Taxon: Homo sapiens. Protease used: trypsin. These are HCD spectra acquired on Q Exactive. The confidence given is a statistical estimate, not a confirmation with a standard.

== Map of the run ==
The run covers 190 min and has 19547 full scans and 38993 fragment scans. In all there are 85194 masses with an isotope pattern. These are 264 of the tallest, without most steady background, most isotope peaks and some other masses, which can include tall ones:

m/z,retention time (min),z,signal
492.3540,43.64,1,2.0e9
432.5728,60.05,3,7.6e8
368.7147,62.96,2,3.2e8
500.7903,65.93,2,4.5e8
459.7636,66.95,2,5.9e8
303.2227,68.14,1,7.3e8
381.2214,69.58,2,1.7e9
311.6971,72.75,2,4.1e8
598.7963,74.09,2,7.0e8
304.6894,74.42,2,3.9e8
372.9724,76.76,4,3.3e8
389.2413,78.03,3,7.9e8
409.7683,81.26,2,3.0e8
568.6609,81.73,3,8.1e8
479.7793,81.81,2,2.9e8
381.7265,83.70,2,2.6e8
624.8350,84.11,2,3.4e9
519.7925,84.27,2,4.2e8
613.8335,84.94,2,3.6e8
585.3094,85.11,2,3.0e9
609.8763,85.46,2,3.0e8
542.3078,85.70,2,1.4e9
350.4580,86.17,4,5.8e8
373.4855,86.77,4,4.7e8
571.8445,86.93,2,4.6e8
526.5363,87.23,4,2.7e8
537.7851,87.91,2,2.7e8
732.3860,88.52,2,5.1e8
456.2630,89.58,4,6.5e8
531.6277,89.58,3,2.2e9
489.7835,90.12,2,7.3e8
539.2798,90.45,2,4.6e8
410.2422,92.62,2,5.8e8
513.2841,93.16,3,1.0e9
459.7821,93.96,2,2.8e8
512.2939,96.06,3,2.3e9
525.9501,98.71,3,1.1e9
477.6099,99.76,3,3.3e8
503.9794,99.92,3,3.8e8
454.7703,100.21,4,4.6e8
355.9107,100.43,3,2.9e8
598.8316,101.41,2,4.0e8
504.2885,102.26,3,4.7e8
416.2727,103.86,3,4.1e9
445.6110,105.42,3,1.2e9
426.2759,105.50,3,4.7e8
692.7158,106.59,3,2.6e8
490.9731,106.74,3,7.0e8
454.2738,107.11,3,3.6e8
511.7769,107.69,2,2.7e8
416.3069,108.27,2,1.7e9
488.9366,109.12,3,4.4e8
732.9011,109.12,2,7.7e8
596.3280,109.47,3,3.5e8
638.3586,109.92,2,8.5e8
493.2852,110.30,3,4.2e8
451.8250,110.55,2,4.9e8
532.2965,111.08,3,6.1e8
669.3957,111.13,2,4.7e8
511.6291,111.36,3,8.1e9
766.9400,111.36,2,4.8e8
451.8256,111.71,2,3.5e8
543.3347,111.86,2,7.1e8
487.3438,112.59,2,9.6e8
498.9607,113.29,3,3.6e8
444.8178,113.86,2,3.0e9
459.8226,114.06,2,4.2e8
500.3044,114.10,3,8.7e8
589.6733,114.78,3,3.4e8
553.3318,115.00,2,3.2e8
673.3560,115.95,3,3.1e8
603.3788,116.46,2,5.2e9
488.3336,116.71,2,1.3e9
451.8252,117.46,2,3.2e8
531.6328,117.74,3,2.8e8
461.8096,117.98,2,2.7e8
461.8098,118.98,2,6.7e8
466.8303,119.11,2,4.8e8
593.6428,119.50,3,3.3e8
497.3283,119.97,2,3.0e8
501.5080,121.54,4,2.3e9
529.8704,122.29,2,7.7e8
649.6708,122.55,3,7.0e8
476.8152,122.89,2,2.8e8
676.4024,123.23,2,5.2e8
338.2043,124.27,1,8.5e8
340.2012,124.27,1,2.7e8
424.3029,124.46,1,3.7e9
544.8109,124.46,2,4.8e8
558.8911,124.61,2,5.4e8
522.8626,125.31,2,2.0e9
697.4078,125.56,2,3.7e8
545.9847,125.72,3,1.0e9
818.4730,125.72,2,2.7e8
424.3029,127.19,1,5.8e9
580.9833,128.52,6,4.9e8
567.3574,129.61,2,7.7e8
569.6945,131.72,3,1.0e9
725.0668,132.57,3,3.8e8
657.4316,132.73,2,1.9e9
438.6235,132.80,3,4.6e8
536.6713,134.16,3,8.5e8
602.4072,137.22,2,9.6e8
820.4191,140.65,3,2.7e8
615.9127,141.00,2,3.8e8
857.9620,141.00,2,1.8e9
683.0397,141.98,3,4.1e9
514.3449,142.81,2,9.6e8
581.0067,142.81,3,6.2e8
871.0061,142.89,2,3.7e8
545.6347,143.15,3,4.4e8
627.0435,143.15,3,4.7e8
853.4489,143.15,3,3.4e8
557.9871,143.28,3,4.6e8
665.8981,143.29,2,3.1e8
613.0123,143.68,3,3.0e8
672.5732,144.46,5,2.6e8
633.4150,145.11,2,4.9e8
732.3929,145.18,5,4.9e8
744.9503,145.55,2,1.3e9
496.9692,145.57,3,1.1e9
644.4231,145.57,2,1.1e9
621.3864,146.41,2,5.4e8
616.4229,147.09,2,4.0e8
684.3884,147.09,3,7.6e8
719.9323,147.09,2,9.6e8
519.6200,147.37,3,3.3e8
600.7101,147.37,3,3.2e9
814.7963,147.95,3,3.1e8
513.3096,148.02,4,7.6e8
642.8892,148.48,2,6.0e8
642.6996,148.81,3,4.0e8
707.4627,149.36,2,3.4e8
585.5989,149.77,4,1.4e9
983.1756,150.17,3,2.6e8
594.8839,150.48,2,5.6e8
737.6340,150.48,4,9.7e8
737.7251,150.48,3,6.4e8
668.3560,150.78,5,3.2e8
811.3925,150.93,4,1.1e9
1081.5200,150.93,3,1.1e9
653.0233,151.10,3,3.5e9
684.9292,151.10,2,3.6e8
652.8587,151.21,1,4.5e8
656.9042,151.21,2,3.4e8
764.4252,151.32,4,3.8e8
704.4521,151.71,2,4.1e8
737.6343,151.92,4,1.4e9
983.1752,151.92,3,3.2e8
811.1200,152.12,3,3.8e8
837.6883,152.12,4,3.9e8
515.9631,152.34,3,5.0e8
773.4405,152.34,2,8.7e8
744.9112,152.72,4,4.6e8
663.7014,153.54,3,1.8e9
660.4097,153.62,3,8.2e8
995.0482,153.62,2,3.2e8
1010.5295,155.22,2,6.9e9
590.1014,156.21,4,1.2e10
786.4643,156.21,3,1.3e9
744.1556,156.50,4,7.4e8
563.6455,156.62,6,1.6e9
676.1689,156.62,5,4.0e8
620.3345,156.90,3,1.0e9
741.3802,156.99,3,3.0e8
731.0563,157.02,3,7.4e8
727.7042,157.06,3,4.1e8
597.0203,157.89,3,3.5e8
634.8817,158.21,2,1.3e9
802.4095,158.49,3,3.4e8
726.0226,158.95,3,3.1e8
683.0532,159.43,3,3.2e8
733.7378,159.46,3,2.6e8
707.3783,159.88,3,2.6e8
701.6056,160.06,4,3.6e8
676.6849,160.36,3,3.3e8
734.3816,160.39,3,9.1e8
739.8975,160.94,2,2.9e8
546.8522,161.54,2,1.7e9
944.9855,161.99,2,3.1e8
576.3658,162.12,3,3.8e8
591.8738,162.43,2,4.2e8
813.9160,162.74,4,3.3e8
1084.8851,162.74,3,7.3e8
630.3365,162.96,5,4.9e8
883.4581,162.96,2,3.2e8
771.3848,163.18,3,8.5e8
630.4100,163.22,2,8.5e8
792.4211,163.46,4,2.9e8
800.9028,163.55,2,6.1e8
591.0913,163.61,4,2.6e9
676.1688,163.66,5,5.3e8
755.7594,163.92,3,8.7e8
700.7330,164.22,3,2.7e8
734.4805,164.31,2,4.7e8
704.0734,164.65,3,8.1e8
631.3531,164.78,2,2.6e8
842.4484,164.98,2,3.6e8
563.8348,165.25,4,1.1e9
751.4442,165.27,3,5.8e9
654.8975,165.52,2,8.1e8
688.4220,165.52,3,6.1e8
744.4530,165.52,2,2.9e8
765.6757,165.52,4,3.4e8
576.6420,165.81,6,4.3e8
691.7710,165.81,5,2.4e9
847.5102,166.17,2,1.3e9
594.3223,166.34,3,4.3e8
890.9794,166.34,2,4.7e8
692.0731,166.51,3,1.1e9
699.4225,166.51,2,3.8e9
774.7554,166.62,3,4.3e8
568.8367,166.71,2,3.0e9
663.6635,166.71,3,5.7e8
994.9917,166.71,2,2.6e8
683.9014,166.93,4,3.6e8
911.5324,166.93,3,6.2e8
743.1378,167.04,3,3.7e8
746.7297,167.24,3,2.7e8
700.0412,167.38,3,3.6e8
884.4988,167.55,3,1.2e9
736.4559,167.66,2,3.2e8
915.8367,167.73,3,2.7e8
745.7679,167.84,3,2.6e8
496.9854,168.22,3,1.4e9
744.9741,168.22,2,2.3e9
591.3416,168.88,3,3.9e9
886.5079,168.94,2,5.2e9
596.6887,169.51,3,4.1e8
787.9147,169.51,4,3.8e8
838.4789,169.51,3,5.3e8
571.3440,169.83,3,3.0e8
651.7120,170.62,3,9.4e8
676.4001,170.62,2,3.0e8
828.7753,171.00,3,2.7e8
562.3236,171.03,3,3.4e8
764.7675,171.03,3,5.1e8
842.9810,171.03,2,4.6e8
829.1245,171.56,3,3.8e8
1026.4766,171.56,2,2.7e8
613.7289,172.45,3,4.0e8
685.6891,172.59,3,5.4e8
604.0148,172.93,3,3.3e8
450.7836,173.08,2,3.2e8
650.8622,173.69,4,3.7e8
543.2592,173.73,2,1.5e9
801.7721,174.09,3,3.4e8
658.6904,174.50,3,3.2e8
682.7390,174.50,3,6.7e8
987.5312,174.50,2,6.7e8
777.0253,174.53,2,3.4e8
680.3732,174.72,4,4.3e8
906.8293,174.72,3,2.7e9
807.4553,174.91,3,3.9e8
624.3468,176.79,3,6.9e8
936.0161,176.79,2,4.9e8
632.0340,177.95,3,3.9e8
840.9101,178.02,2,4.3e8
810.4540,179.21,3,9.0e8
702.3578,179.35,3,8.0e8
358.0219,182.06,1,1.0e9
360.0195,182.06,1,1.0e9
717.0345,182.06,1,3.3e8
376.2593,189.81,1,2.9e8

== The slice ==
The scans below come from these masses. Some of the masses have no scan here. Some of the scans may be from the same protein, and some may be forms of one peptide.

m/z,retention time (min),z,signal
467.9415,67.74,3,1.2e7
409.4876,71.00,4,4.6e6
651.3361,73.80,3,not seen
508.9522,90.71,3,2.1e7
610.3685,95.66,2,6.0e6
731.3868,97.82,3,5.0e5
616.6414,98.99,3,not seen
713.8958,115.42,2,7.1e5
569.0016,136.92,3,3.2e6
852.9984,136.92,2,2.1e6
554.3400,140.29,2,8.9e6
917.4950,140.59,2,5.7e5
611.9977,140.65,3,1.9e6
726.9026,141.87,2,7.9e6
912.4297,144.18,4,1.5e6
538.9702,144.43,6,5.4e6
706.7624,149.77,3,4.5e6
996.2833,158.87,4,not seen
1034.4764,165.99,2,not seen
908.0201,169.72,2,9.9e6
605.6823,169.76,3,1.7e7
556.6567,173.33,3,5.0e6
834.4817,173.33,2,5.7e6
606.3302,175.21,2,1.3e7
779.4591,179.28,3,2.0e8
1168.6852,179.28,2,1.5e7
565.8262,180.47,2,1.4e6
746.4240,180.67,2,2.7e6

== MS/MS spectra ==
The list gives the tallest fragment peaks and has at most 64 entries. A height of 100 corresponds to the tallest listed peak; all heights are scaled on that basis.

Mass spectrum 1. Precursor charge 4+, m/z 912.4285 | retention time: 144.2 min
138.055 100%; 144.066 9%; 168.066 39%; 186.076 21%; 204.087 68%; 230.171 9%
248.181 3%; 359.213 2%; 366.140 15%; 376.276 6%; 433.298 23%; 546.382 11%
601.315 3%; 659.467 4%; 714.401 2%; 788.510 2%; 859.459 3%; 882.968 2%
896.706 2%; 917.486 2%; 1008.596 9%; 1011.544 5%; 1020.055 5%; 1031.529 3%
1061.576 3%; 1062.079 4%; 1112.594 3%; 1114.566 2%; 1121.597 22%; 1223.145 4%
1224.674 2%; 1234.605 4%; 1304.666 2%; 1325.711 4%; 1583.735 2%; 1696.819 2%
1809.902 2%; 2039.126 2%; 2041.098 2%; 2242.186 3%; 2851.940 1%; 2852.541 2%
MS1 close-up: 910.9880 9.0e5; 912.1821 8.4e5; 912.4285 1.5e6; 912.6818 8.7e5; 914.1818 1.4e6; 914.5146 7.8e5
Assigned peaks: 376.276 (y(1) +K(tmt)), 433.298 (y(2) +G), 546.382 (y(3) +L), 659.467 (y(4) +I), 788.510 (y(5) +E), 1008.596 (y(7) +GY), 1224.674 (y(9) +TD), 1325.711 (y(10) +T), 359.213 (b(1) +(tmt)-E), 601.315 (b(4) +AGN), 714.401 (b(5) +I), 1031.529 (b(8) +TTD), 138.055 (ox HexNAc fragment), 144.066 (ox HexNAc fragment), 168.066 (ox HexNAc-2H2O), 186.076 (ox HexNAc-H2O), 204.087 (ox HexNAc), 366.140 (ox HexHexNAc), 1020.055 (Y0^2), 1121.597 (Y1^2), 1223.145 (Y2^2), 2039.126 (Y0), 2242.186 (Y1), 230.171 (tag ion)
Putative peptide: (tmt)-EAGNITTDGYEILGK(tmt) plus an N-glycan near 1607 Da; its composition is open, taking the precursor as the M+1 isotope peak
Confidence: 90%
Protein: Collagen alpha-1(XII) chain (COL12A1, Q99715)

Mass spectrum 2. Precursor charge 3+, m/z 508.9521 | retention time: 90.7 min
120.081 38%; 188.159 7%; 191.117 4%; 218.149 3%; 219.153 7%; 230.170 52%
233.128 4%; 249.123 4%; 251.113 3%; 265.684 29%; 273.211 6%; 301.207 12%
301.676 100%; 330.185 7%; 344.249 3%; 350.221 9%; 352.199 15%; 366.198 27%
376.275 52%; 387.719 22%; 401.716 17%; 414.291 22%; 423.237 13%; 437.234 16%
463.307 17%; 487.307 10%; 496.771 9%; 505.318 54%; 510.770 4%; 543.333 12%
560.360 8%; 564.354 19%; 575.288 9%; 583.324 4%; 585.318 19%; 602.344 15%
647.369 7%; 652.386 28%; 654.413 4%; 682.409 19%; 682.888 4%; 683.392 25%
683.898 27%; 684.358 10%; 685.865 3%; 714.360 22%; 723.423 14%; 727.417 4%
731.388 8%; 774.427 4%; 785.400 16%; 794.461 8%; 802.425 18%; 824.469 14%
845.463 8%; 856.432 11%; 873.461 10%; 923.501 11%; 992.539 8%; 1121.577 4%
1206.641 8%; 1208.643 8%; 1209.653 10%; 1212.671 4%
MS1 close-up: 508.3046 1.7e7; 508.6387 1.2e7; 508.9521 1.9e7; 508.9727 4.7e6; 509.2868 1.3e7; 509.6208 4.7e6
Assigned peaks: 376.275 (y(1) +K(tmt)), 505.318 (y(2) +Q(deam)), 652.386 (y(3) +F), 723.423 (y(4) +A), 794.461 (y(5) +A), 923.501 (y(6) +E), 602.344 (b(3) +(tmt)-RTD), 301.676 (b(3)^2), 731.388 (b(4) +E), 366.198 (b(4)^2), 802.425 (b(5) +A), 401.716 (b(5)^2), 873.461 (b(6) +A), 437.234 (b(6)^2), 510.770 (b(7)^2 +F), 575.288 (b(8)^2 +Q(deam)), 487.307 (y(2)-18), 585.318 (b(3)-17), 714.360 (b(4)-17), 785.400 (b(5)-17), 856.432 (b(6)-17), 774.427 (a(5)), 845.463 (a(6)), 120.081 (imm F), 230.170 (tag ion)
Putative peptide: (tmt)-RTDEAAFQ(deam)K(tmt)
Confidence: 99%
Protein: Protein S100-A4 (S100A4, P26447)

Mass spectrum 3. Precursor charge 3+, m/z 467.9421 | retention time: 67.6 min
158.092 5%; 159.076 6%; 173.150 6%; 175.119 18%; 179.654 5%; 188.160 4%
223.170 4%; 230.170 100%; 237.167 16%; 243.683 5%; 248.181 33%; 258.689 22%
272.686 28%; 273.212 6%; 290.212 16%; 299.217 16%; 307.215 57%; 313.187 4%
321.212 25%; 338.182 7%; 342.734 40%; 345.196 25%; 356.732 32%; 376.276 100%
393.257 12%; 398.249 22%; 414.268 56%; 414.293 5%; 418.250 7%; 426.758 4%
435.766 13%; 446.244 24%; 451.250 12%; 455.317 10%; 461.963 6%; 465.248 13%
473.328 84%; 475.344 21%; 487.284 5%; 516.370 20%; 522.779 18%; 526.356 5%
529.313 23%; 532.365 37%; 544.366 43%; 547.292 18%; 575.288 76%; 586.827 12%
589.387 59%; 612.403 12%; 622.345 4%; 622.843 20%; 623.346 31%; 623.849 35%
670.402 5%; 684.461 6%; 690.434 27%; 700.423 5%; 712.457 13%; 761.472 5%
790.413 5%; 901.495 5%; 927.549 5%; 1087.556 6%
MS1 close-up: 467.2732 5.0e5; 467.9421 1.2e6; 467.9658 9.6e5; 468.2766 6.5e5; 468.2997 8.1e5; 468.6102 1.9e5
Assigned peaks: 376.276 (y(1) +K(tmt)), 473.328 (y(2) +P), 237.167 (y(2)^2), 414.268 (y(5)^2 +PTR), 529.313 (y(7)^2 +TE), 345.196 (b(1) +(tmt)-D), 446.244 (b(2) +T), 575.288 (b(3) +E), 465.248 (b(6)^2 +PTR), 455.317 (y(2)-18), 612.403 (y(3)-17), 418.250 (a(2)), 547.292 (a(3)), 230.170 (tag ion)
Putative peptide: (tmt)-DTEPTRPK(tmt)
Confidence: 95%
Protein: Collagen alpha-1(XII) chain (COL12A1, Q99715)

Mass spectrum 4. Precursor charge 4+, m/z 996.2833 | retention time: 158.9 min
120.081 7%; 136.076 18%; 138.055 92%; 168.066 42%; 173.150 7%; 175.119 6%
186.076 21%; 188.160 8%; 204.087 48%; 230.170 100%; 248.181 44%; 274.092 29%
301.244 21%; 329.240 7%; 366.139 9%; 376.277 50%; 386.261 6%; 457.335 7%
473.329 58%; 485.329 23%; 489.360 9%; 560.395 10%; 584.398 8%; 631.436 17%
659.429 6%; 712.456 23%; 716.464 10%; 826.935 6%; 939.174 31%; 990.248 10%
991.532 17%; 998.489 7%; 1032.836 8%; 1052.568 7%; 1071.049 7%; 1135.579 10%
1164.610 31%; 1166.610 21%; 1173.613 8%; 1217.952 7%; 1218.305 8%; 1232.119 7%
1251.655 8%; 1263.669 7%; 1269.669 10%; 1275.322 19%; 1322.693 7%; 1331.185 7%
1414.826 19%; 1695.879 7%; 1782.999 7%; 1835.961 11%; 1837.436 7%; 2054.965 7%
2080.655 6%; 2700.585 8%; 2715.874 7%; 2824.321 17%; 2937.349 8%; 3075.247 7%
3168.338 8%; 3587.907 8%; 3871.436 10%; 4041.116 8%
Assigned peaks: 376.277 (y(1) +K(tmt)), 489.360 (y(2) +I), 560.395 (y(3) +A), 631.436 (y(4) +A), 939.174 (y(21)^3), 329.240 (b(1) +(tmt)-V), 386.261 (b(2) +G), 485.329 (b(3) +V), 584.398 (b(4) +V), 712.456 (b(5) +Q), 1164.610 (b(9)), 998.489 (b(23)^3), 301.244 (a(1)), 457.335 (a(3)), 120.081 (imm F), 136.076 (imm Y), 230.170 (tag ion)
Putative peptide: (tmt)-VGVVQYSSDTRTEFNLNQYYQRDELLAAIK(tmt) selected as M+3
Confidence: 70%
Also possible: (tmt)-VGVVQYSSDTRTEFNLN(deam)QYYQRDELLAAIK(tmt) selected as M+2 (prob. 10%); (tmt)-VGVVQYSSDTRTEFN(deam)LNQYYQRDELLAAIK(tmt) selected as M+2 (prob. 5%)
Protein: Collagen alpha-1(XII) chain (COL12A1, Q99715)

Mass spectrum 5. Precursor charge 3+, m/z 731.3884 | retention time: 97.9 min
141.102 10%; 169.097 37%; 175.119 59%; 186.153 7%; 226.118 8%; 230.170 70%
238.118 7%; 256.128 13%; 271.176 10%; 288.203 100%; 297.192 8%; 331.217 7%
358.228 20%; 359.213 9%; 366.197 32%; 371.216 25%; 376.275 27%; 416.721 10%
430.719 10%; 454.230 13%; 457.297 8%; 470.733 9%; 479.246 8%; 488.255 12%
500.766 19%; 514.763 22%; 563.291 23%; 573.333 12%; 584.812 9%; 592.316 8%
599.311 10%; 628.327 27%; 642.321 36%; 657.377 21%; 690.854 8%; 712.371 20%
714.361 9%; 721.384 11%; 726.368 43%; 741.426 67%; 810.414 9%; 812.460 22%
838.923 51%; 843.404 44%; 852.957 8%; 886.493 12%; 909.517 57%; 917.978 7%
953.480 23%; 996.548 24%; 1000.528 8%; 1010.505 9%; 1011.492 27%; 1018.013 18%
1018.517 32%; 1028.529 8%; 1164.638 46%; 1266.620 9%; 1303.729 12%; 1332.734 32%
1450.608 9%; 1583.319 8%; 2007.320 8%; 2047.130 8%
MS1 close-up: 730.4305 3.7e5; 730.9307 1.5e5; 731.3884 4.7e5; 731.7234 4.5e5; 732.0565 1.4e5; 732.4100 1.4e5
Assigned peaks: 175.119 (y(1) +R), 288.203 (y(2) +I), 573.333 (y(5) +GVE), 741.426 (y(7) +PA), 371.216 (y(7)^2), 812.460 (y(8) +A), 909.517 (y(9) +P), 996.548 (y(10) +S), 1164.638 (y(12) +PA), 1332.734 (y(14) +PA), 852.957 (y(17)^2 +SRE), 359.213 (b(1) +(tmt)-E), 488.255 (b(2) +E), 366.197 (b(4)^2 +SR), 430.719 (b(5)^2 +E), 479.246 (b(6)^2 +P), 1028.529 (b(7) +A), 514.763 (b(7)^2), 563.291 (b(8)^2 +P), 642.321 (b(10)^2 +AS), 690.854 (b(11)^2 +P), 726.368 (b(12)^2 +A), 810.414 (b(14)^2 +PA), 838.923 (b(15)^2 +G), 271.176 (y(2)-17), 714.361 (b(4)-17), 843.404 (b(5)-17), 470.733 (b(6)-17^2), 1010.505 (b(7)-18), 1011.492 (b(7)-17), 1266.620 (b(10)-17), 331.217 (a(1)), 1000.528 (a(7)), 141.102 (internal-PA-28), 169.097 (internal-PA), 226.118 (internal-PAG), 238.118 (internal-PAS-18), 256.128 (internal-PAS), 454.230 (internal-PAGVE), 230.170 (tag ion)
Putative peptide: (tmt)-EESREPAPASPAPAGVEIR
Confidence: 99%
Protein: Isoform LCRMP-4 of Dihydropyrimidinase-related protein 3 (DPYSL3, Q14195-2)

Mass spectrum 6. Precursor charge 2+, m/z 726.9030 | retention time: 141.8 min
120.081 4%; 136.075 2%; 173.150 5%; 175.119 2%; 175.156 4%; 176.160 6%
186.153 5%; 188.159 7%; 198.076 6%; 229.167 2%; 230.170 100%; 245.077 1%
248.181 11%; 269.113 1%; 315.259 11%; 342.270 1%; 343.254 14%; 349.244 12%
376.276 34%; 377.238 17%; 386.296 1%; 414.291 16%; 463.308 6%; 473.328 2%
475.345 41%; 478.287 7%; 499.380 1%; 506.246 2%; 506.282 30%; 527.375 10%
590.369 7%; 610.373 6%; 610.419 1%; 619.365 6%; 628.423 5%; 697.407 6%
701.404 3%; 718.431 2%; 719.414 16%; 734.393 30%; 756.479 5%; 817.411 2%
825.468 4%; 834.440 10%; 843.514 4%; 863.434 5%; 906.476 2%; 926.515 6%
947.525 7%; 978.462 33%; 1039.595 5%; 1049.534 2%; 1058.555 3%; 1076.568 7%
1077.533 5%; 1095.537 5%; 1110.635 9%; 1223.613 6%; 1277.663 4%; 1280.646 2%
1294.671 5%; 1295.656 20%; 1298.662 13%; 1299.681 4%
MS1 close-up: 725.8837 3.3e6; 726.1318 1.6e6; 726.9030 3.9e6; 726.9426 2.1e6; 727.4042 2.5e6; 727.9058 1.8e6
Assigned peaks: 376.276 (y(1) +K(tmt)), 475.345 (y(2) +V), 590.369 (y(3) +D), 719.414 (y(4) +E), 834.440 (y(5) +D), 947.525 (y(6) +L), 1076.568 (y(7) +E), 377.238 (b(1) +(tmt)-F), 506.282 (b(2) +E), 619.365 (b(3) +L), 734.393 (b(4) +D), 863.434 (b(5) +E), 978.462 (b(6) +D), 1077.533 (b(7) +V), 701.404 (y(4)-18), 817.411 (y(5)-17), 1058.555 (y(7)-18), 349.244 (a(1)), 478.287 (a(2)), 1049.534 (a(7)), 245.077 (internal-DE), 120.081 (imm F), 230.170 (tag ion)
Putative peptide: (tmt)-FELDEDVK(tmt)
Confidence: 99%
Protein: Ubiquitin carboxyl-terminal hydrolase 5 (USP5, P45974)

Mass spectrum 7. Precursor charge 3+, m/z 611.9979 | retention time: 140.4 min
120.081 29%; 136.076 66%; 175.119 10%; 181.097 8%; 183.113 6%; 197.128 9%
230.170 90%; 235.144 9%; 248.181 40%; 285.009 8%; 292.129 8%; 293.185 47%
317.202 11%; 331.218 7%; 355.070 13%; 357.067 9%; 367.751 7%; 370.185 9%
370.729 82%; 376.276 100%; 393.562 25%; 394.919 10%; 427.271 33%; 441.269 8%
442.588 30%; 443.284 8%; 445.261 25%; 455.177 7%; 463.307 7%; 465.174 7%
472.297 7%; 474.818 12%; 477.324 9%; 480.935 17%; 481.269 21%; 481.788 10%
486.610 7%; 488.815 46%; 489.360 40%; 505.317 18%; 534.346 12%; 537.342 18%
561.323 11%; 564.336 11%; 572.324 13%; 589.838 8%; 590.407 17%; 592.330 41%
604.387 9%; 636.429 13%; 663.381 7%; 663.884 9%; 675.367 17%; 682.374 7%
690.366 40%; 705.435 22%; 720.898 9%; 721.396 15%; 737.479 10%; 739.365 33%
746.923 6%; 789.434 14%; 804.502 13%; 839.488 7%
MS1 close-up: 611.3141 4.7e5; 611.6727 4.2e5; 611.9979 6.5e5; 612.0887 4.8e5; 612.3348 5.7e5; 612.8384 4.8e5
Assigned peaks: 376.276 (y(1) +K(tmt)), 489.360 (y(2) +L), 590.407 (y(3) +T), 705.435 (y(4) +D), 804.502 (y(5) +V), 331.218 (b(1) +(tmt)-T), 445.261 (b(2) +N), 592.330 (b(3) +F), 739.365 (b(4) +M(ox)), 675.367 (b(4)-64), 564.336 (a(3)), 120.081 (imm F), 136.076 (imm Y), 230.170 (tag ion)
Putative peptide: (tmt)-TNFM(ox)YQVDTLK(tmt)
Confidence: 99%
Protein: Leucine-rich repeat flightless-interacting protein 1 (LRRFIP1, Q32MZ4)

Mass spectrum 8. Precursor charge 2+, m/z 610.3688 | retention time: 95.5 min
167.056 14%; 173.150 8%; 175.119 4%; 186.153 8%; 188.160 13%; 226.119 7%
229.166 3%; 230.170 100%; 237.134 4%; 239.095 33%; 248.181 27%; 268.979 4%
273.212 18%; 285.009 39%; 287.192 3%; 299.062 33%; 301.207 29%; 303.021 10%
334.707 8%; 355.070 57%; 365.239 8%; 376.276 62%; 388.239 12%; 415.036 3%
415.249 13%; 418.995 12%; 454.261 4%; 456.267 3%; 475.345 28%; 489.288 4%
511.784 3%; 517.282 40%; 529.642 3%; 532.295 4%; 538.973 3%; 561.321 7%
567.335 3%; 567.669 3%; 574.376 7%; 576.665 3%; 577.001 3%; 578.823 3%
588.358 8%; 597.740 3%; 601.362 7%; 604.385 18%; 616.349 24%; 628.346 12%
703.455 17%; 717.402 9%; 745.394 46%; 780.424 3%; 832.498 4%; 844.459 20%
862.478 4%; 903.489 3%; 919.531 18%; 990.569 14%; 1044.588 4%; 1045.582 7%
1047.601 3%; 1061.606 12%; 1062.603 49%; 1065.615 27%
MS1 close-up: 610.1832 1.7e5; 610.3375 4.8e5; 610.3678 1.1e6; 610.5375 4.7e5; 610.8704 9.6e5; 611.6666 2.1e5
Assigned peaks: 376.276 (y(1) +K(tmt)), 475.345 (y(2) +V), 604.385 (y(3) +E), 703.455 (y(4) +V), 832.498 (y(5) +E), 919.531 (y(6) +S), 301.207 (b(1) +(tmt)-A), 388.239 (b(2) +S), 517.282 (b(3) +E), 616.349 (b(4) +V), 745.394 (b(5) +E), 844.459 (b(6) +V), 273.212 (a(1)), 489.288 (a(3)), 588.358 (a(4)), 717.402 (a(5)), 601.362 (precursor-18^2), 230.170 (tag ion)
Putative peptide: (tmt)-ASEVEVK(tmt)
Confidence: 99%
Protein: Leucine-rich repeat flightless-interacting protein 1 (LRRFIP1, Q32MZ4)

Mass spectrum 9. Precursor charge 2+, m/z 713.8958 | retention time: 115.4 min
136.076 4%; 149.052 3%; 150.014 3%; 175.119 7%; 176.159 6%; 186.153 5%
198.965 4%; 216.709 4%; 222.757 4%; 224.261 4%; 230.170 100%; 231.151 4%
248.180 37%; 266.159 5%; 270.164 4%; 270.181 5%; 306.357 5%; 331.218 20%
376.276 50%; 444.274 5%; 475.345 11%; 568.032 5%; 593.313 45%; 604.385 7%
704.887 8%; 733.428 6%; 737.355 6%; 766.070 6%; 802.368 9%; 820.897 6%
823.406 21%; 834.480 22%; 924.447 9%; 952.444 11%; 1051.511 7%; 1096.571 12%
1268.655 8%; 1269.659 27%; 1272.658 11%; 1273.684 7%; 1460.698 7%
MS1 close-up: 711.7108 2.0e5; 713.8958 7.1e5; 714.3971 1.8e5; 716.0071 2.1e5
Assigned peaks: 376.276 (y(1) +K(tmt)), 475.345 (y(2) +V), 604.385 (y(3) +E), 733.428 (y(4) +E), 834.480 (y(5) +T), 1096.571 (y(7) +FD), 331.218 (b(1) +(tmt)-T), 593.313 (b(3) +FD), 823.406 (b(5) +TE), 952.444 (b(6) +E), 1051.511 (b(7) +V), 924.447 (a(6)), 704.887 (precursor-18^2), 230.170 (tag ion)
Putative peptide: (tmt)-TFDTEEVK(tmt)
Confidence: 99%
Protein: Collagen alpha-1(XII) chain (COL12A1, Q99715)

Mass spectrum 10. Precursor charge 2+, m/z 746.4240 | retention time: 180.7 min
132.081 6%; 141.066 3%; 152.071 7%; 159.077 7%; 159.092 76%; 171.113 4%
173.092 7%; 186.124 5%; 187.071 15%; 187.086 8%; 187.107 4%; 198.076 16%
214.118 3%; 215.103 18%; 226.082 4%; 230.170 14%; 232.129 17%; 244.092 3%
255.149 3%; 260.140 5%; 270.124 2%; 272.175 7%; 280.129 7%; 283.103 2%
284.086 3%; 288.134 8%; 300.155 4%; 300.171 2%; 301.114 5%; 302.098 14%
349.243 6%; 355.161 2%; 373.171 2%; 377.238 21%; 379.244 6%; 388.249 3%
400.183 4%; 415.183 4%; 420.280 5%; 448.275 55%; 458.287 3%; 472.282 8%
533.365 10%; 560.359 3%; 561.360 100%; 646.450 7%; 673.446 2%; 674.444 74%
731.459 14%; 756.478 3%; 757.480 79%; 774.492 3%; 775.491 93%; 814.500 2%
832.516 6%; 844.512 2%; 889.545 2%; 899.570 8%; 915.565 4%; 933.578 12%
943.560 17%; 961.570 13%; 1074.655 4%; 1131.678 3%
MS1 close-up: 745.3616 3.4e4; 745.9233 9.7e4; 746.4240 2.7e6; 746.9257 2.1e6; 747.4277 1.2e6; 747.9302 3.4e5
Assigned peaks: 232.129 (y(2) +NV), 377.238 (b(1) +(tmt)-F), 448.275 (b(2) +A), 561.360 (b(3) +L), 674.444 (b(4) +I), 775.491 (b(5) +T), 961.570 (b(6) +W), 1074.655 (b(7) +I), 1131.678 (b(8) +G), 214.118 (y(2)-18), 215.103 (y(2)-17), 400.183 (y(4)-18), 757.480 (b(5)-18), 943.560 (b(6)-18), 349.243 (a(1)), 420.280 (a(2)), 533.365 (a(3)), 646.450 (a(4)), 933.578 (a(6)), 159.077 (internal-GE-28), 171.113 (internal-IG), 187.071 (internal-GE), 226.082 (internal-EN-18), 244.092 (internal-EN), 260.140 (internal-TW-28), 270.124 (internal-TW-18), 272.175 (internal-WI-28), 283.103 (internal-GEN-18), 288.134 (internal-TW), 300.155 (internal-IGE), 300.171 (internal-WI), 301.114 (internal-GEN), 159.092 (imm W), 230.170 (tag ion)
Putative peptide: (tmt)-FALITWIGENV
Confidence: 99%
Protein: Coactosin-like protein (COTL1, Q14019)

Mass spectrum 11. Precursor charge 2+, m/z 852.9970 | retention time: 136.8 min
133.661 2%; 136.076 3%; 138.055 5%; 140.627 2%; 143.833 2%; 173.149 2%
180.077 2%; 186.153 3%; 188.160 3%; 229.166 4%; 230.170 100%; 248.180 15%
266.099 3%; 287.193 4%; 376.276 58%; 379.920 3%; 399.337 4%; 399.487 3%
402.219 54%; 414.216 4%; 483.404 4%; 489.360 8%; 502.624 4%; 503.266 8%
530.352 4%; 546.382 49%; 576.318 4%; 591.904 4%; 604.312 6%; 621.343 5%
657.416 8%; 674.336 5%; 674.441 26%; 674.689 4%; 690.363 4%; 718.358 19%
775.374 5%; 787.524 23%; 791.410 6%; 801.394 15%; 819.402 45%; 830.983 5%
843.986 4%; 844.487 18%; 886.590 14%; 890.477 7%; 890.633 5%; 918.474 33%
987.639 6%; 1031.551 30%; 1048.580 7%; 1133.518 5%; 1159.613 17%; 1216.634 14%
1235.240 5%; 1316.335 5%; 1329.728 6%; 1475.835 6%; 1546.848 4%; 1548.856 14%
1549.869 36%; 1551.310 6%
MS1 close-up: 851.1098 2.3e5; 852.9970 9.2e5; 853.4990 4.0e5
Assigned peaks: 376.276 (y(1) +K(tmt)), 489.360 (y(2) +L), 546.382 (y(3) +G), 674.441 (y(4) +Q), 787.524 (y(5) +L), 886.590 (y(6) +V), 987.639 (y(7) +T), 287.193 (b(1) +(tmt)-G), 402.219 (b(2) +D), 503.266 (b(3) +T), 604.312 (b(4) +T), 718.358 (b(5) +N), 819.402 (b(6) +T), 918.474 (b(7) +V), 1031.551 (b(8) +L), 1159.613 (b(9) +Q), 1216.634 (b(10) +G), 1329.728 (b(11) +L), 657.416 (y(4)-17), 801.394 (b(6)-18), 576.318 (a(4)), 690.363 (a(5)), 791.410 (a(6)), 890.477 (a(7)), 843.986 (precursor-18^2), 844.487 (precursor-17^2), 230.170 (tag ion)
Putative peptide: (tmt)-GDTTNTVLQGLK(tmt)
Confidence: 99%
Protein: Collagen alpha-1(XII) chain (COL12A1, Q99715)

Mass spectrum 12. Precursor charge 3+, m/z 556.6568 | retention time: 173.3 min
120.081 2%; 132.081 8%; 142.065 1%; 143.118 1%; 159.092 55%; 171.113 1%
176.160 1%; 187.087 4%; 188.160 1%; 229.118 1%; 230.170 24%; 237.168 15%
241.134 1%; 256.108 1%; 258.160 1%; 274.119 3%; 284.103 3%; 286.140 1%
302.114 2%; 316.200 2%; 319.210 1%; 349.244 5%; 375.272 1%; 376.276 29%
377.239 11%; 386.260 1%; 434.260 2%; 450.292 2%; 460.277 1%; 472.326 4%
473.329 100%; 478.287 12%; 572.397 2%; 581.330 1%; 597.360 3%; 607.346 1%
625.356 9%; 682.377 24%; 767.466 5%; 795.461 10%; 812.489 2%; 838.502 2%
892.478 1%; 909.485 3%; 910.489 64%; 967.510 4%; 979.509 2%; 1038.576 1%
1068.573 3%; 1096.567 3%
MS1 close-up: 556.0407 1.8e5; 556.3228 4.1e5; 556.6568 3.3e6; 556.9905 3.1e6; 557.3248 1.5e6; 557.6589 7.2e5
Assigned peaks: 376.276 (y(1) +K(tmt)), 473.329 (y(2) +P), 237.168 (y(2)^2), 572.397 (y(3) +V), 377.239 (b(1) +(tmt)-F), 478.287 (b(2) +T), 625.356 (b(3) +F), 682.377 (b(4) +G), 795.461 (b(5) +L), 910.489 (b(6) +D), 1096.567 (b(7) +W), 460.277 (b(2)-18), 607.346 (b(3)-18), 892.478 (b(6)-18), 349.244 (a(1)), 450.292 (a(2)), 597.360 (a(3)), 767.466 (a(5)), 1068.573 (a(7)), 143.118 (internal-GL-28), 171.113 (internal-GL), 229.118 (internal-LD), 274.119 (internal-DW-28), 286.140 (internal-GLD), 302.114 (internal-DW), 120.081 (imm F), 159.092 (imm W), 230.170 (tag ion)
Putative peptide: (tmt)-FTFGLDWVPK(tmt)
Confidence: 99%
Protein: Ubiquitin carboxyl-terminal hydrolase 5 (USP5, P45974) (or a close relative)

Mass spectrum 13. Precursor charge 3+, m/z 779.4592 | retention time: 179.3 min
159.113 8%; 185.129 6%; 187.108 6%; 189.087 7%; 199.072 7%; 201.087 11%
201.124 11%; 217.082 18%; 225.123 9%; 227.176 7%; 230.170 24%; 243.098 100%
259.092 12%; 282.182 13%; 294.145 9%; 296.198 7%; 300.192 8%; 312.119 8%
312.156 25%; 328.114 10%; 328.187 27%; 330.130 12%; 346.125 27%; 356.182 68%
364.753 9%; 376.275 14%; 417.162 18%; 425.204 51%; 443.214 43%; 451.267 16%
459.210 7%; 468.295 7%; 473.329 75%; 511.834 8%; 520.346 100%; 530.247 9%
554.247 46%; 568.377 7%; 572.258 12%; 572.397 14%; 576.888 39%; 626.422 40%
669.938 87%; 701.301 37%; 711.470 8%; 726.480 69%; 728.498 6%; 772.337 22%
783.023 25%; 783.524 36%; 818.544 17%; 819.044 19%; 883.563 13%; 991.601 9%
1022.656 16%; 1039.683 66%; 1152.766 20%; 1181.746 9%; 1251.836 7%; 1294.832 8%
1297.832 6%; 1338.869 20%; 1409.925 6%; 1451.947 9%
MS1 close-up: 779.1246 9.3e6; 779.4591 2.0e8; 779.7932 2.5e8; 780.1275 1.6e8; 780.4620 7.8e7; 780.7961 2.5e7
Assigned peaks: 376.275 (y(1) +K(tmt)), 473.329 (y(2) +P), 572.397 (y(3) +V), 728.498 (y(4) +R), 364.753 (y(4)^2), 1039.683 (y(7) +PTI), 520.346 (y(7)^2), 1152.766 (y(8) +L), 576.888 (y(8)^2), 1251.836 (y(9) +V), 626.422 (y(9)^2), 1338.869 (y(10) +S), 669.938 (y(10)^2), 1451.947 (y(11) +L), 726.480 (y(11)^2), 783.023 (y(12)^2 +L), 818.544 (y(13)^2 +A), 243.098 (b(2) +(ac)-AE), 356.182 (b(3) +L), 443.214 (b(4) +S), 572.258 (b(5) +E), 701.301 (b(6) +E), 772.337 (b(7) +A), 711.470 (y(4)-17), 1022.656 (y(7)-17), 511.834 (y(7)-17^2), 568.377 (y(8)-17^2), 425.204 (b(4)-18), 554.247 (b(5)-18), 328.187 (a(3)), 159.113 (internal-SV-28), 185.129 (internal-AL), 187.108 (internal-SV), 189.087 (internal-SE-28), 199.072 (internal-SE-18), 201.087 (internal-EA), 201.124 (internal-LS), 217.082 (internal-SE), 227.176 (internal-LL), 259.092 (internal-EE), 282.182 (internal-LSV-18), 300.192 (internal-LSV), 312.119 (internal-EEA-18), 328.114 (internal-SEE-18), 330.130 (internal-EEA), 346.125 (internal-SEE), 417.162 (internal-SEEA), 459.210 (internal-ELSE), 468.295 (internal-PTIR), 230.170 (tag ion), 783.524 (y(12)^2 iso1), 819.044 (y(13)^2 iso1)
Putative peptide: (ac)-AELSEEALLSVLPTIRVPK(tmt)
Confidence: 99%
Protein: Ubiquitin carboxyl-terminal hydrolase 5 (USP5, P45974)

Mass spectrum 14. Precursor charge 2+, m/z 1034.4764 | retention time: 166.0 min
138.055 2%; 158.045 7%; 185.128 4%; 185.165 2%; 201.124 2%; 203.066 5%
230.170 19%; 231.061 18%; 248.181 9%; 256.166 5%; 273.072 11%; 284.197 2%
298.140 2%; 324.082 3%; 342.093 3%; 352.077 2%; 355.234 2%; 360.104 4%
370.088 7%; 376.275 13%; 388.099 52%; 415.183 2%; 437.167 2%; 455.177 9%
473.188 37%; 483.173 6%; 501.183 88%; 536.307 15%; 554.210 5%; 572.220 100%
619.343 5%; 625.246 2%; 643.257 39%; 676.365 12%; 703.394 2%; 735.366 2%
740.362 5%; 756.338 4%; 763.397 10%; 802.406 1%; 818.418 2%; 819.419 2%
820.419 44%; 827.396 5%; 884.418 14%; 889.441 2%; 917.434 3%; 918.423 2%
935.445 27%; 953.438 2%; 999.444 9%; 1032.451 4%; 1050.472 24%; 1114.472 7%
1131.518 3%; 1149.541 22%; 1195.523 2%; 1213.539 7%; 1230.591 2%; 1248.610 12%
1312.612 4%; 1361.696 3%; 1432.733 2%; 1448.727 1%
Assigned peaks: none
Putative peptide: no confident match

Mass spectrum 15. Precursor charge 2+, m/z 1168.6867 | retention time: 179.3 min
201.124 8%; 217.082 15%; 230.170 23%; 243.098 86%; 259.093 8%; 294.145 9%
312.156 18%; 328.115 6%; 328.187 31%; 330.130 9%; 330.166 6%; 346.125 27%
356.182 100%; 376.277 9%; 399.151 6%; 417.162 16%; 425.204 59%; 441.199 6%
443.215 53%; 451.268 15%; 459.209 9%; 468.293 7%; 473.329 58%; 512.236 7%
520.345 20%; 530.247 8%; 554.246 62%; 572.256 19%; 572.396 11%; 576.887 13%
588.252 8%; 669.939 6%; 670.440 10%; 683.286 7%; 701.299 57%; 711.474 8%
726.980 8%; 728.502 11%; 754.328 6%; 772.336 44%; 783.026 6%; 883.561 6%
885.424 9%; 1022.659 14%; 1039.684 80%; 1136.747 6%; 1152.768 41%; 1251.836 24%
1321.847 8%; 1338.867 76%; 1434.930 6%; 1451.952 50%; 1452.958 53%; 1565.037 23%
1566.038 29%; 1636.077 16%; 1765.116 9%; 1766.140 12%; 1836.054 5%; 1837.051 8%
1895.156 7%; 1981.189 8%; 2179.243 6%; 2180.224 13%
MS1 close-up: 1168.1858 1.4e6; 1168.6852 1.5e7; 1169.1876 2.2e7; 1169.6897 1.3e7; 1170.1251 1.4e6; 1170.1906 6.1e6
The same neutral mass as scan 13, at another charge and at about the same time. The peaks in common include that scan's y(4), y(7), y(8), y(9), y(10), y(10)^2, y(11) and y(12)^2.
Assigned peaks: 376.277 (y(1) +K(tmt)), 473.329 (y(2) +P), 572.396 (y(3) +V), 728.502 (y(4) +R), 1039.684 (y(7) +PTI), 1152.768 (y(8) +L), 1251.836 (y(9) +V), 1338.867 (y(10) +S), 669.939 (y(10)^2), 1451.952 (y(11) +L), 1565.037 (y(12) +L), 783.026 (y(12)^2), 1636.077 (y(13) +A), 1765.116 (y(14) +E), 1981.189 (y(16) +SE), 243.098 (b(2) +(ac)-AE), 356.182 (b(3) +L), 443.215 (b(4) +S), 572.256 (b(5) +E), 701.299 (b(6) +E), 772.336 (b(7) +A), 885.424 (b(8) +L), 711.474 (y(4)-17), 1022.659 (y(7)-17), 1321.847 (y(10)-17), 1434.930 (y(11)-17), 425.204 (b(4)-18), 554.246 (b(5)-18), 683.286 (b(6)-18), 754.328 (b(7)-18), 328.187 (a(3)), 201.124 (internal-LS), 217.082 (internal-SE), 259.093 (internal-EE), 312.156 (internal-ELS-18), 328.115 (internal-SEE-18), 330.130 (internal-EEA), 330.166 (internal-ELS), 346.125 (internal-SEE), 417.162 (internal-SEEA), 459.209 (internal-ELSE), 468.293 (internal-PTIR), 230.170 (tag ion), 1452.958 (y(11) iso1), 1566.038 (y(12) iso1)
Putative peptide: (ac)-AELSEEALLSVLPTIRVPK(tmt)
Confidence: 99%
Protein: Ubiquitin carboxyl-terminal hydrolase 5 (USP5, P45974)

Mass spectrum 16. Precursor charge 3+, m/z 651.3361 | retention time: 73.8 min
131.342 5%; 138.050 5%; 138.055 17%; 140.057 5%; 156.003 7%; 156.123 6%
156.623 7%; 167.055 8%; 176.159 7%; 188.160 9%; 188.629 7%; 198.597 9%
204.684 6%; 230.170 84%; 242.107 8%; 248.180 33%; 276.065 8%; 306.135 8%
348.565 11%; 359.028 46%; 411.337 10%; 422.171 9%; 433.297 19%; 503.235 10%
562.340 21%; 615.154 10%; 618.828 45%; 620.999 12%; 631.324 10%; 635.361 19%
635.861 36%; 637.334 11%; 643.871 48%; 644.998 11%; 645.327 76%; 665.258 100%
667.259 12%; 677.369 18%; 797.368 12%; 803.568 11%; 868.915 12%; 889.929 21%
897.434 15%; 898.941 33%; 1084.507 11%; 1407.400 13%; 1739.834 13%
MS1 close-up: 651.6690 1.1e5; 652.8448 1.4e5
Assigned peaks: 433.297 (y(2) +GK(tmt)), 562.340 (y(3) +E), 677.369 (y(4) +D), 643.871 (y(9)^2), 665.258 (b(3) +(tmt)-C(cam)C(cam)D), 635.361 (y(9)-17^2), 644.998 (precursor-18^3), 645.327 (precursor-17^3), 230.170 (tag ion), 635.861 (y(9)-17^2 iso1)
Putative peptide: (tmt)-C(cam)C(cam)DIPSRRDEGK(tmt) selected as M+1
Confidence: 60%
Protein: Collagen alpha-1(XII) chain (COL12A1, Q99715), if the peptide is right

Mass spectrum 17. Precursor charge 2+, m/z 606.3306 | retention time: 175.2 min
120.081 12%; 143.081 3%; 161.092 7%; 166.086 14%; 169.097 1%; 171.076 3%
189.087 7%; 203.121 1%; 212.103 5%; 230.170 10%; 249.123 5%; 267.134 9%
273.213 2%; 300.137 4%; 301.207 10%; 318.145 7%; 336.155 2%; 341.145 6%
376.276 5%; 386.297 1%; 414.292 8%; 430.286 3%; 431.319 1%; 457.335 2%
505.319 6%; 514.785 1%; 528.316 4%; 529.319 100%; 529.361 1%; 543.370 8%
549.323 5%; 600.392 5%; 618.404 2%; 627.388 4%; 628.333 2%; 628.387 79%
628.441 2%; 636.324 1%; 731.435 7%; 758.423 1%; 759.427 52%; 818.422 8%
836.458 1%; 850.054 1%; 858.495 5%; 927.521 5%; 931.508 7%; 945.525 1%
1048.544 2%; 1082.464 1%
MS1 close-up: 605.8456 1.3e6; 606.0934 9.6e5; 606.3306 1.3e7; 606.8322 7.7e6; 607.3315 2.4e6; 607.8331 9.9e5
Assigned peaks: 166.086 (y(1) +F), 267.134 (y(2) +T), 301.207 (b(1) +(tmt)-A), 414.292 (b(2) +L), 529.319 (b(3) +D), 628.387 (b(4) +V), 759.427 (b(5) +M), 858.495 (b(6) +V), 945.525 (b(7) +S), 249.123 (y(2)-18), 336.155 (y(3)-18), 927.521 (b(7)-18), 273.213 (a(1)), 386.297 (a(2)), 600.392 (a(4)), 731.435 (a(5)), 161.092 (internal-ST-28), 171.076 (internal-ST-18), 189.087 (internal-ST), 120.081 (imm F), 230.170 (tag ion)
Putative peptide: (tmt)-ALDVMVSTF
Confidence: 99%
Protein: Protein S100-A4 (S100A4, P26447)

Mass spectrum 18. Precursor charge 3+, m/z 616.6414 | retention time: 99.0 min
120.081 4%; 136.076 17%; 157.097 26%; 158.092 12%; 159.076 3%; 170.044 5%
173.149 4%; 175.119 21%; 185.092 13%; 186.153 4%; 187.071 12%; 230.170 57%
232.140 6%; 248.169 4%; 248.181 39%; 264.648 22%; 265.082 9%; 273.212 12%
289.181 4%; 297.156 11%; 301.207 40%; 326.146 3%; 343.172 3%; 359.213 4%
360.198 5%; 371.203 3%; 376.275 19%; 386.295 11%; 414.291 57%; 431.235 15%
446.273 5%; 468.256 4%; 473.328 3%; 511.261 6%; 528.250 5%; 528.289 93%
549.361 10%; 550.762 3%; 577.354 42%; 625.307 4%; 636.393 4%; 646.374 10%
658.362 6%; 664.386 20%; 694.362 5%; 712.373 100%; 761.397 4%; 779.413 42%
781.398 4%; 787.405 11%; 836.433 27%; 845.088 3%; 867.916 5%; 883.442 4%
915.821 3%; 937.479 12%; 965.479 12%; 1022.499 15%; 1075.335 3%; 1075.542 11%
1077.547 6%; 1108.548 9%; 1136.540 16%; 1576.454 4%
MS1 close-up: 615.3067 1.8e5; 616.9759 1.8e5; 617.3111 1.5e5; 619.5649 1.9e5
Assigned peaks: 175.119 (y(1) +R), 232.140 (y(2) +G), 360.198 (y(3) +Q), 431.235 (y(4) +A), 528.289 (y(5) +P), 264.648 (y(5)^2), 712.373 (y(7) +PS), 883.442 (y(9) +GN), 301.207 (b(1) +(tmt)-A), 414.291 (b(2) +L), 577.354 (b(3) +Y), 664.386 (b(4) +S), 779.413 (b(5) +D), 836.433 (b(6) +G), 965.479 (b(7) +E), 1022.499 (b(8) +G), 1136.540 (b(9) +N), 158.092 (y(1)-17), 343.172 (y(3)-17), 511.261 (y(5)-17), 694.362 (y(7)-18), 646.374 (b(4)-18), 761.397 (b(5)-18), 273.212 (a(1)), 386.295 (a(2)), 549.361 (a(3)), 636.393 (a(4)), 937.479 (a(7)), 1108.548 (a(9)), 157.097 (internal-PS-28), 159.076 (internal-GE-28), 185.092 (internal-PS), 187.071 (internal-GE), 297.156 (internal-PAQ), 136.076 (imm Y), 230.170 (tag ion)
Putative peptide: (tmt)-ALYSDGEGNPSPAQGR
Confidence: 99%
Protein: Collagen alpha-1(XII) chain (COL12A1, Q99715)

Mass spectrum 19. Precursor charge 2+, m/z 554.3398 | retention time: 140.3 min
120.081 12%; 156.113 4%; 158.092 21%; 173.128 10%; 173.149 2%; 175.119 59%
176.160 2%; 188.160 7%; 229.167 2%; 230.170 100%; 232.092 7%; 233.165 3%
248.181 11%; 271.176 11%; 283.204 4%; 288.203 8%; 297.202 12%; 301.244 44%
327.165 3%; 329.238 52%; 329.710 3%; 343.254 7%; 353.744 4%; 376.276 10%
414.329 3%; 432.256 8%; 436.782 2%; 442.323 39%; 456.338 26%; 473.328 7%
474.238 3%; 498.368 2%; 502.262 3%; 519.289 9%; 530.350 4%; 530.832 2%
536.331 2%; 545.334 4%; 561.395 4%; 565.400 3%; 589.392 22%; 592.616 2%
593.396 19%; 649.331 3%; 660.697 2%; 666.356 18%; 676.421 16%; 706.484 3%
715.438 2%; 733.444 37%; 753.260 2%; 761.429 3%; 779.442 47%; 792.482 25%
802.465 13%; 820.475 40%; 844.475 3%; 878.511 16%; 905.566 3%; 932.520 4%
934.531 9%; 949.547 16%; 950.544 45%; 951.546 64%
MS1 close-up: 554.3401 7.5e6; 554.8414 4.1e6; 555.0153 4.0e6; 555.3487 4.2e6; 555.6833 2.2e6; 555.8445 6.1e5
Assigned peaks: 175.119 (y(1) +R), 288.203 (y(2) +L), 432.256 (y(4) +GS), 519.289 (y(5) +S), 666.356 (y(6) +F), 779.442 (y(7) +L), 329.238 (b(1) +(tmt)-V), 442.323 (b(2) +L), 589.392 (b(3) +F), 676.421 (b(4) +S), 733.444 (b(5) +G), 820.475 (b(6) +S), 158.092 (y(1)-17), 271.176 (y(2)-17), 502.262 (y(5)-17), 649.331 (y(6)-17), 761.429 (y(7)-18), 715.438 (b(5)-18), 802.465 (b(6)-18), 301.244 (a(1)), 414.329 (a(2)), 561.395 (a(3)), 792.482 (a(6)), 545.334 (precursor-18^2), 232.092 (internal-SGS), 120.081 (imm F), 230.170 (tag ion)
Putative peptide: (tmt)-VLFSGSLR
Confidence: 99%
Protein: Multidrug resistance-associated protein 1 (ABCC1, P33527) (or a close relative)

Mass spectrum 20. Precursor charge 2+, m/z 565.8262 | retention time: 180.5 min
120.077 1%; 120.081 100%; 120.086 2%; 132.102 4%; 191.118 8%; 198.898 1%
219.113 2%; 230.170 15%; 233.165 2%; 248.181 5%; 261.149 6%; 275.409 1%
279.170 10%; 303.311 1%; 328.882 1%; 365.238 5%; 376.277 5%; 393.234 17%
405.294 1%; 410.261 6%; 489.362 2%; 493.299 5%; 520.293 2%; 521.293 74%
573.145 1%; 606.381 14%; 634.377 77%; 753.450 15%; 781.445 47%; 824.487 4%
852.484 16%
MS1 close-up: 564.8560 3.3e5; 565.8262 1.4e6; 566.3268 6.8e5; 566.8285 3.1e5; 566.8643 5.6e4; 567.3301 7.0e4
Assigned peaks: 132.102 (y(1) +I), 279.170 (y(2) +F), 393.234 (b(1) +(tmt)-Y), 521.293 (b(2) +Q), 634.377 (b(3) +L), 781.445 (b(4) +F), 852.484 (b(5) +A), 365.238 (a(1)), 493.299 (a(2)), 606.381 (a(3)), 753.450 (a(4)), 824.487 (a(5)), 191.118 (internal-FA-28), 219.113 (internal-FA), 120.081 (imm F), 230.170 (tag ion)
Putative peptide: (tmt)-YQLFAFI
Confidence: 99%
Protein: Ubiquitin carboxyl-terminal hydrolase 5 (USP5, P45974)

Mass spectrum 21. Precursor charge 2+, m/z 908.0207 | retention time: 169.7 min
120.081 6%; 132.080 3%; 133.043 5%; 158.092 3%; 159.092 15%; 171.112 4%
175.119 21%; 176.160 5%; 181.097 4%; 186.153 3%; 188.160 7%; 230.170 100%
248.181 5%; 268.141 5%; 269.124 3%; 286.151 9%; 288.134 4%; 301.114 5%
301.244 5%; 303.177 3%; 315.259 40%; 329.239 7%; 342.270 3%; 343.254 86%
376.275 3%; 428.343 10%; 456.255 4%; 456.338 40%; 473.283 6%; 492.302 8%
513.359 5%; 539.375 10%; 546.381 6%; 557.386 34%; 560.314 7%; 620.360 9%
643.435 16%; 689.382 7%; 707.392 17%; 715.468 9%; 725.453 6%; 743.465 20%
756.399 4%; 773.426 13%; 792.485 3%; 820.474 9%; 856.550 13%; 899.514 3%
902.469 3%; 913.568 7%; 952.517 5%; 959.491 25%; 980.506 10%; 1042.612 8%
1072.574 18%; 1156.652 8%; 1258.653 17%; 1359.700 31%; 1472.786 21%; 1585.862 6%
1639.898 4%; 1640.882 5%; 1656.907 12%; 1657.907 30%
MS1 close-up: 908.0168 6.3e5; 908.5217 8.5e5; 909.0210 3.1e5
Assigned peaks: 175.119 (y(1) +R), 303.177 (y(2) +Q), 473.283 (y(4) +GL), 560.314 (y(5) +S), 773.426 (y(7) +NV), 902.469 (y(8) +E), 959.491 (y(9) +G), 1072.574 (y(10) +I), 1258.653 (y(11) +W), 1359.700 (y(12) +T), 1472.786 (y(13) +I), 343.254 (b(1) +(tmt)-L), 456.338 (b(2) +I), 557.386 (b(3) +T), 743.465 (b(4) +W), 856.550 (b(5) +I), 913.568 (b(6) +G), 1042.612 (b(7) +E), 1156.652 (b(8) +N), 158.092 (y(1)-17), 286.151 (y(2)-17), 456.255 (y(4)-17), 756.399 (y(7)-17), 539.375 (b(3)-18), 725.453 (b(4)-18), 315.259 (a(1)), 428.343 (a(2)), 715.468 (a(4)), 899.514 (precursor-17^2), 171.112 (internal-IG), 288.134 (internal-TW), 301.114 (internal-GEN), 159.092 (imm W), 230.170 (tag ion)
Putative peptide: (tmt)-LITWIGENVSGLQR
Confidence: 99%
Protein: Coactosin-like protein (COTL1, Q14019)

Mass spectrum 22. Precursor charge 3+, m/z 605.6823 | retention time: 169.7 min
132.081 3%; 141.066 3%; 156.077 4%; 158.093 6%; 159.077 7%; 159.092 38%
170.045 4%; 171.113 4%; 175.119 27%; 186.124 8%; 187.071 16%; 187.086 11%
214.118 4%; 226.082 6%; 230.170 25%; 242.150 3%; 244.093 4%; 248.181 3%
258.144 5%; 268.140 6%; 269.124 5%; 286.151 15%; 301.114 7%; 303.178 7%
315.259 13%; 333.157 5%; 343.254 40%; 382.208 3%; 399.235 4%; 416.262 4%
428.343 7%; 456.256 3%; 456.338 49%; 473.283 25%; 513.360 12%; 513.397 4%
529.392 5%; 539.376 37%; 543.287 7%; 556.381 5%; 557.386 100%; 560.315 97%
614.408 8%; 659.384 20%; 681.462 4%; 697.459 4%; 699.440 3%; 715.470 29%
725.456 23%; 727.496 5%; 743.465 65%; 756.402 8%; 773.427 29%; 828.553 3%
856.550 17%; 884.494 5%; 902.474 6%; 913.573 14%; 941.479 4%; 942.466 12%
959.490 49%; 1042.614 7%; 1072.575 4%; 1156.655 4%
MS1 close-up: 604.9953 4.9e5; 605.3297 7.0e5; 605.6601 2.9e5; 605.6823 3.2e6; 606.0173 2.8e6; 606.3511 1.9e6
The same neutral mass as scan 21, at another charge and at about the same time. Shared peaks include that scan's y(1), y(2), y(4), y(5), y(7), y(8), y(9) and y(10).
Assigned peaks: 175.119 (y(1) +R), 303.178 (y(2) +Q), 416.262 (y(3) +L), 473.283 (y(4) +G), 560.315 (y(5) +S), 659.384 (y(6) +V), 773.427 (y(7) +N), 902.474 (y(8) +E), 959.490 (y(9) +G), 1072.575 (y(10) +I), 343.254 (b(1) +(tmt)-L), 456.338 (b(2) +I), 557.386 (b(3) +T), 743.465 (b(4) +W), 856.550 (b(5) +I), 913.573 (b(6) +G), 1042.614 (b(7) +E), 1156.655 (b(8) +N), 158.093 (y(1)-17), 286.151 (y(2)-17), 399.235 (y(3)-17), 456.256 (y(4)-17), 543.287 (y(5)-17), 756.402 (y(7)-17), 941.479 (y(9)-18), 942.466 (y(9)-17), 539.376 (b(3)-18), 725.456 (b(4)-18), 315.259 (a(1)), 428.343 (a(2)), 529.392 (a(3)), 715.470 (a(4)), 828.553 (a(5)), 159.077 (internal-GE-28), 171.113 (internal-IG), 186.124 (internal-NV-28), 187.071 (internal-GE), 214.118 (internal-NV), 226.082 (internal-EN-18), 242.150 (internal-LQ), 244.093 (internal-EN), 258.144 (internal-SGL), 301.114 (internal-GEN), 159.092 (imm W), 230.170 (tag ion)
Putative peptide: (tmt)-LITWIGENVSGLQR
Confidence: 99%
Protein: Coactosin-like protein (COTL1, Q14019)

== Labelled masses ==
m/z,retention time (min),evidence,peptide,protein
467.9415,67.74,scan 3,(tmt)-DTEPTRPK(tmt),COL12A1
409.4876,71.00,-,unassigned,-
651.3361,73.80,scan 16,(tmt)-C(cam)C(cam)DIPSRRDEGK(tmt) selected as M+1 (uncertain),"COL12A1, if the peptide is right"
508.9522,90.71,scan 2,(tmt)-RTDEAAFQ(deam)K(tmt),S100A4
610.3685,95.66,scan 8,(tmt)-ASEVEVK(tmt),LRRFIP1
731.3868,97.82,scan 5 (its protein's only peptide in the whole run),(tmt)-EESREPAPASPAPAGVEIR,DPYSL3 (rests on one peptide)
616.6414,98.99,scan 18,(tmt)-ALYSDGEGNPSPAQGR,COL12A1
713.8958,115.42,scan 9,(tmt)-TFDTEEVK(tmt),COL12A1
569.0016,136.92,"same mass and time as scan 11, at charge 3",(tmt)-GDTTNTVLQGLK(tmt),COL12A1
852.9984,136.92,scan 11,(tmt)-GDTTNTVLQGLK(tmt),COL12A1
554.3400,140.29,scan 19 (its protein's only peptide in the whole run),(tmt)-VLFSGSLR,ABCC1 (or a close relative) (rests on one peptide)
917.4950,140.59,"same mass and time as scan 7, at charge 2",(tmt)-TNFM(ox)YQVDTLK(tmt),LRRFIP1
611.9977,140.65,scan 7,(tmt)-TNFM(ox)YQVDTLK(tmt),LRRFIP1
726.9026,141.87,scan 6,(tmt)-FELDEDVK(tmt),USP5
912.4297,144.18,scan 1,"(tmt)-EAGNITTDGYEILGK(tmt) plus an N-glycan near 1607 Da; its composition is open, taking the precursor as the M+1 isotope peak",COL12A1
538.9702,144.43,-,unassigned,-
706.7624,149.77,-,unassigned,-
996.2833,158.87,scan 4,(tmt)-VGVVQYSSDTRTEFNLNQYYQRDELLAAIK(tmt) selected as M+3 (uncertain),COL12A1
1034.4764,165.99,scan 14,unassigned,-
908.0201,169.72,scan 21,(tmt)-LITWIGENVSGLQR,COTL1
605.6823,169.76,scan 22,(tmt)-LITWIGENVSGLQR,COTL1
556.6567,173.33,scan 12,(tmt)-FTFGLDWVPK(tmt),USP5 (or a close relative)
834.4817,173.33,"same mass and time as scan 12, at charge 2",(tmt)-FTFGLDWVPK(tmt),USP5 (or a close relative)
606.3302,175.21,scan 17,(tmt)-ALDVMVSTF,S100A4
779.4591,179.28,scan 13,(ac)-AELSEEALLSVLPTIRVPK(tmt),USP5
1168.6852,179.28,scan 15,(ac)-AELSEEALLSVLPTIRVPK(tmt),USP5
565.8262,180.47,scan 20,(tmt)-YQLFAFI,USP5
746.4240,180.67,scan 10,(tmt)-FALITWIGENV,COTL1

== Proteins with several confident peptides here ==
- Scans 1, 3, 4, 9, 11 and 18: 6 peptides of Collagen alpha-1(XII) chain (COL12A1, Q99715). These scans cover residues 179-208, 863-874, 1512-1519, 2006-2021, 2634-2641 and 2676-2690 of its 3063 residues. Scan 16 may belong here too.
- Scans 2 and 17: 2 peptides of Protein S100-A4 (S100A4, P26447). These scans cover residues 8-16 and 49-57 of its 101 residues.
- Scans 6, 12, 13, 15 and 20: 4 peptides of Ubiquitin carboxyl-terminal hydrolase 5 (USP5, P45974). These scans cover residues 2-20, 114-121, 576-585 and 801-807 of its 858 residues. 1 of the peptides could also come from a close relative.
- Scans 7 and 8: 2 peptides of Leucine-rich repeat flightless-interacting protein 1 (LRRFIP1, Q32MZ4). These scans cover residues 186-196 and 299-305 of its 808 residues.
- Scans 10, 21 and 22: 2 peptides of Coactosin-like protein (COTL1, Q14019). These scans cover residues 76-91 of its 142 residues.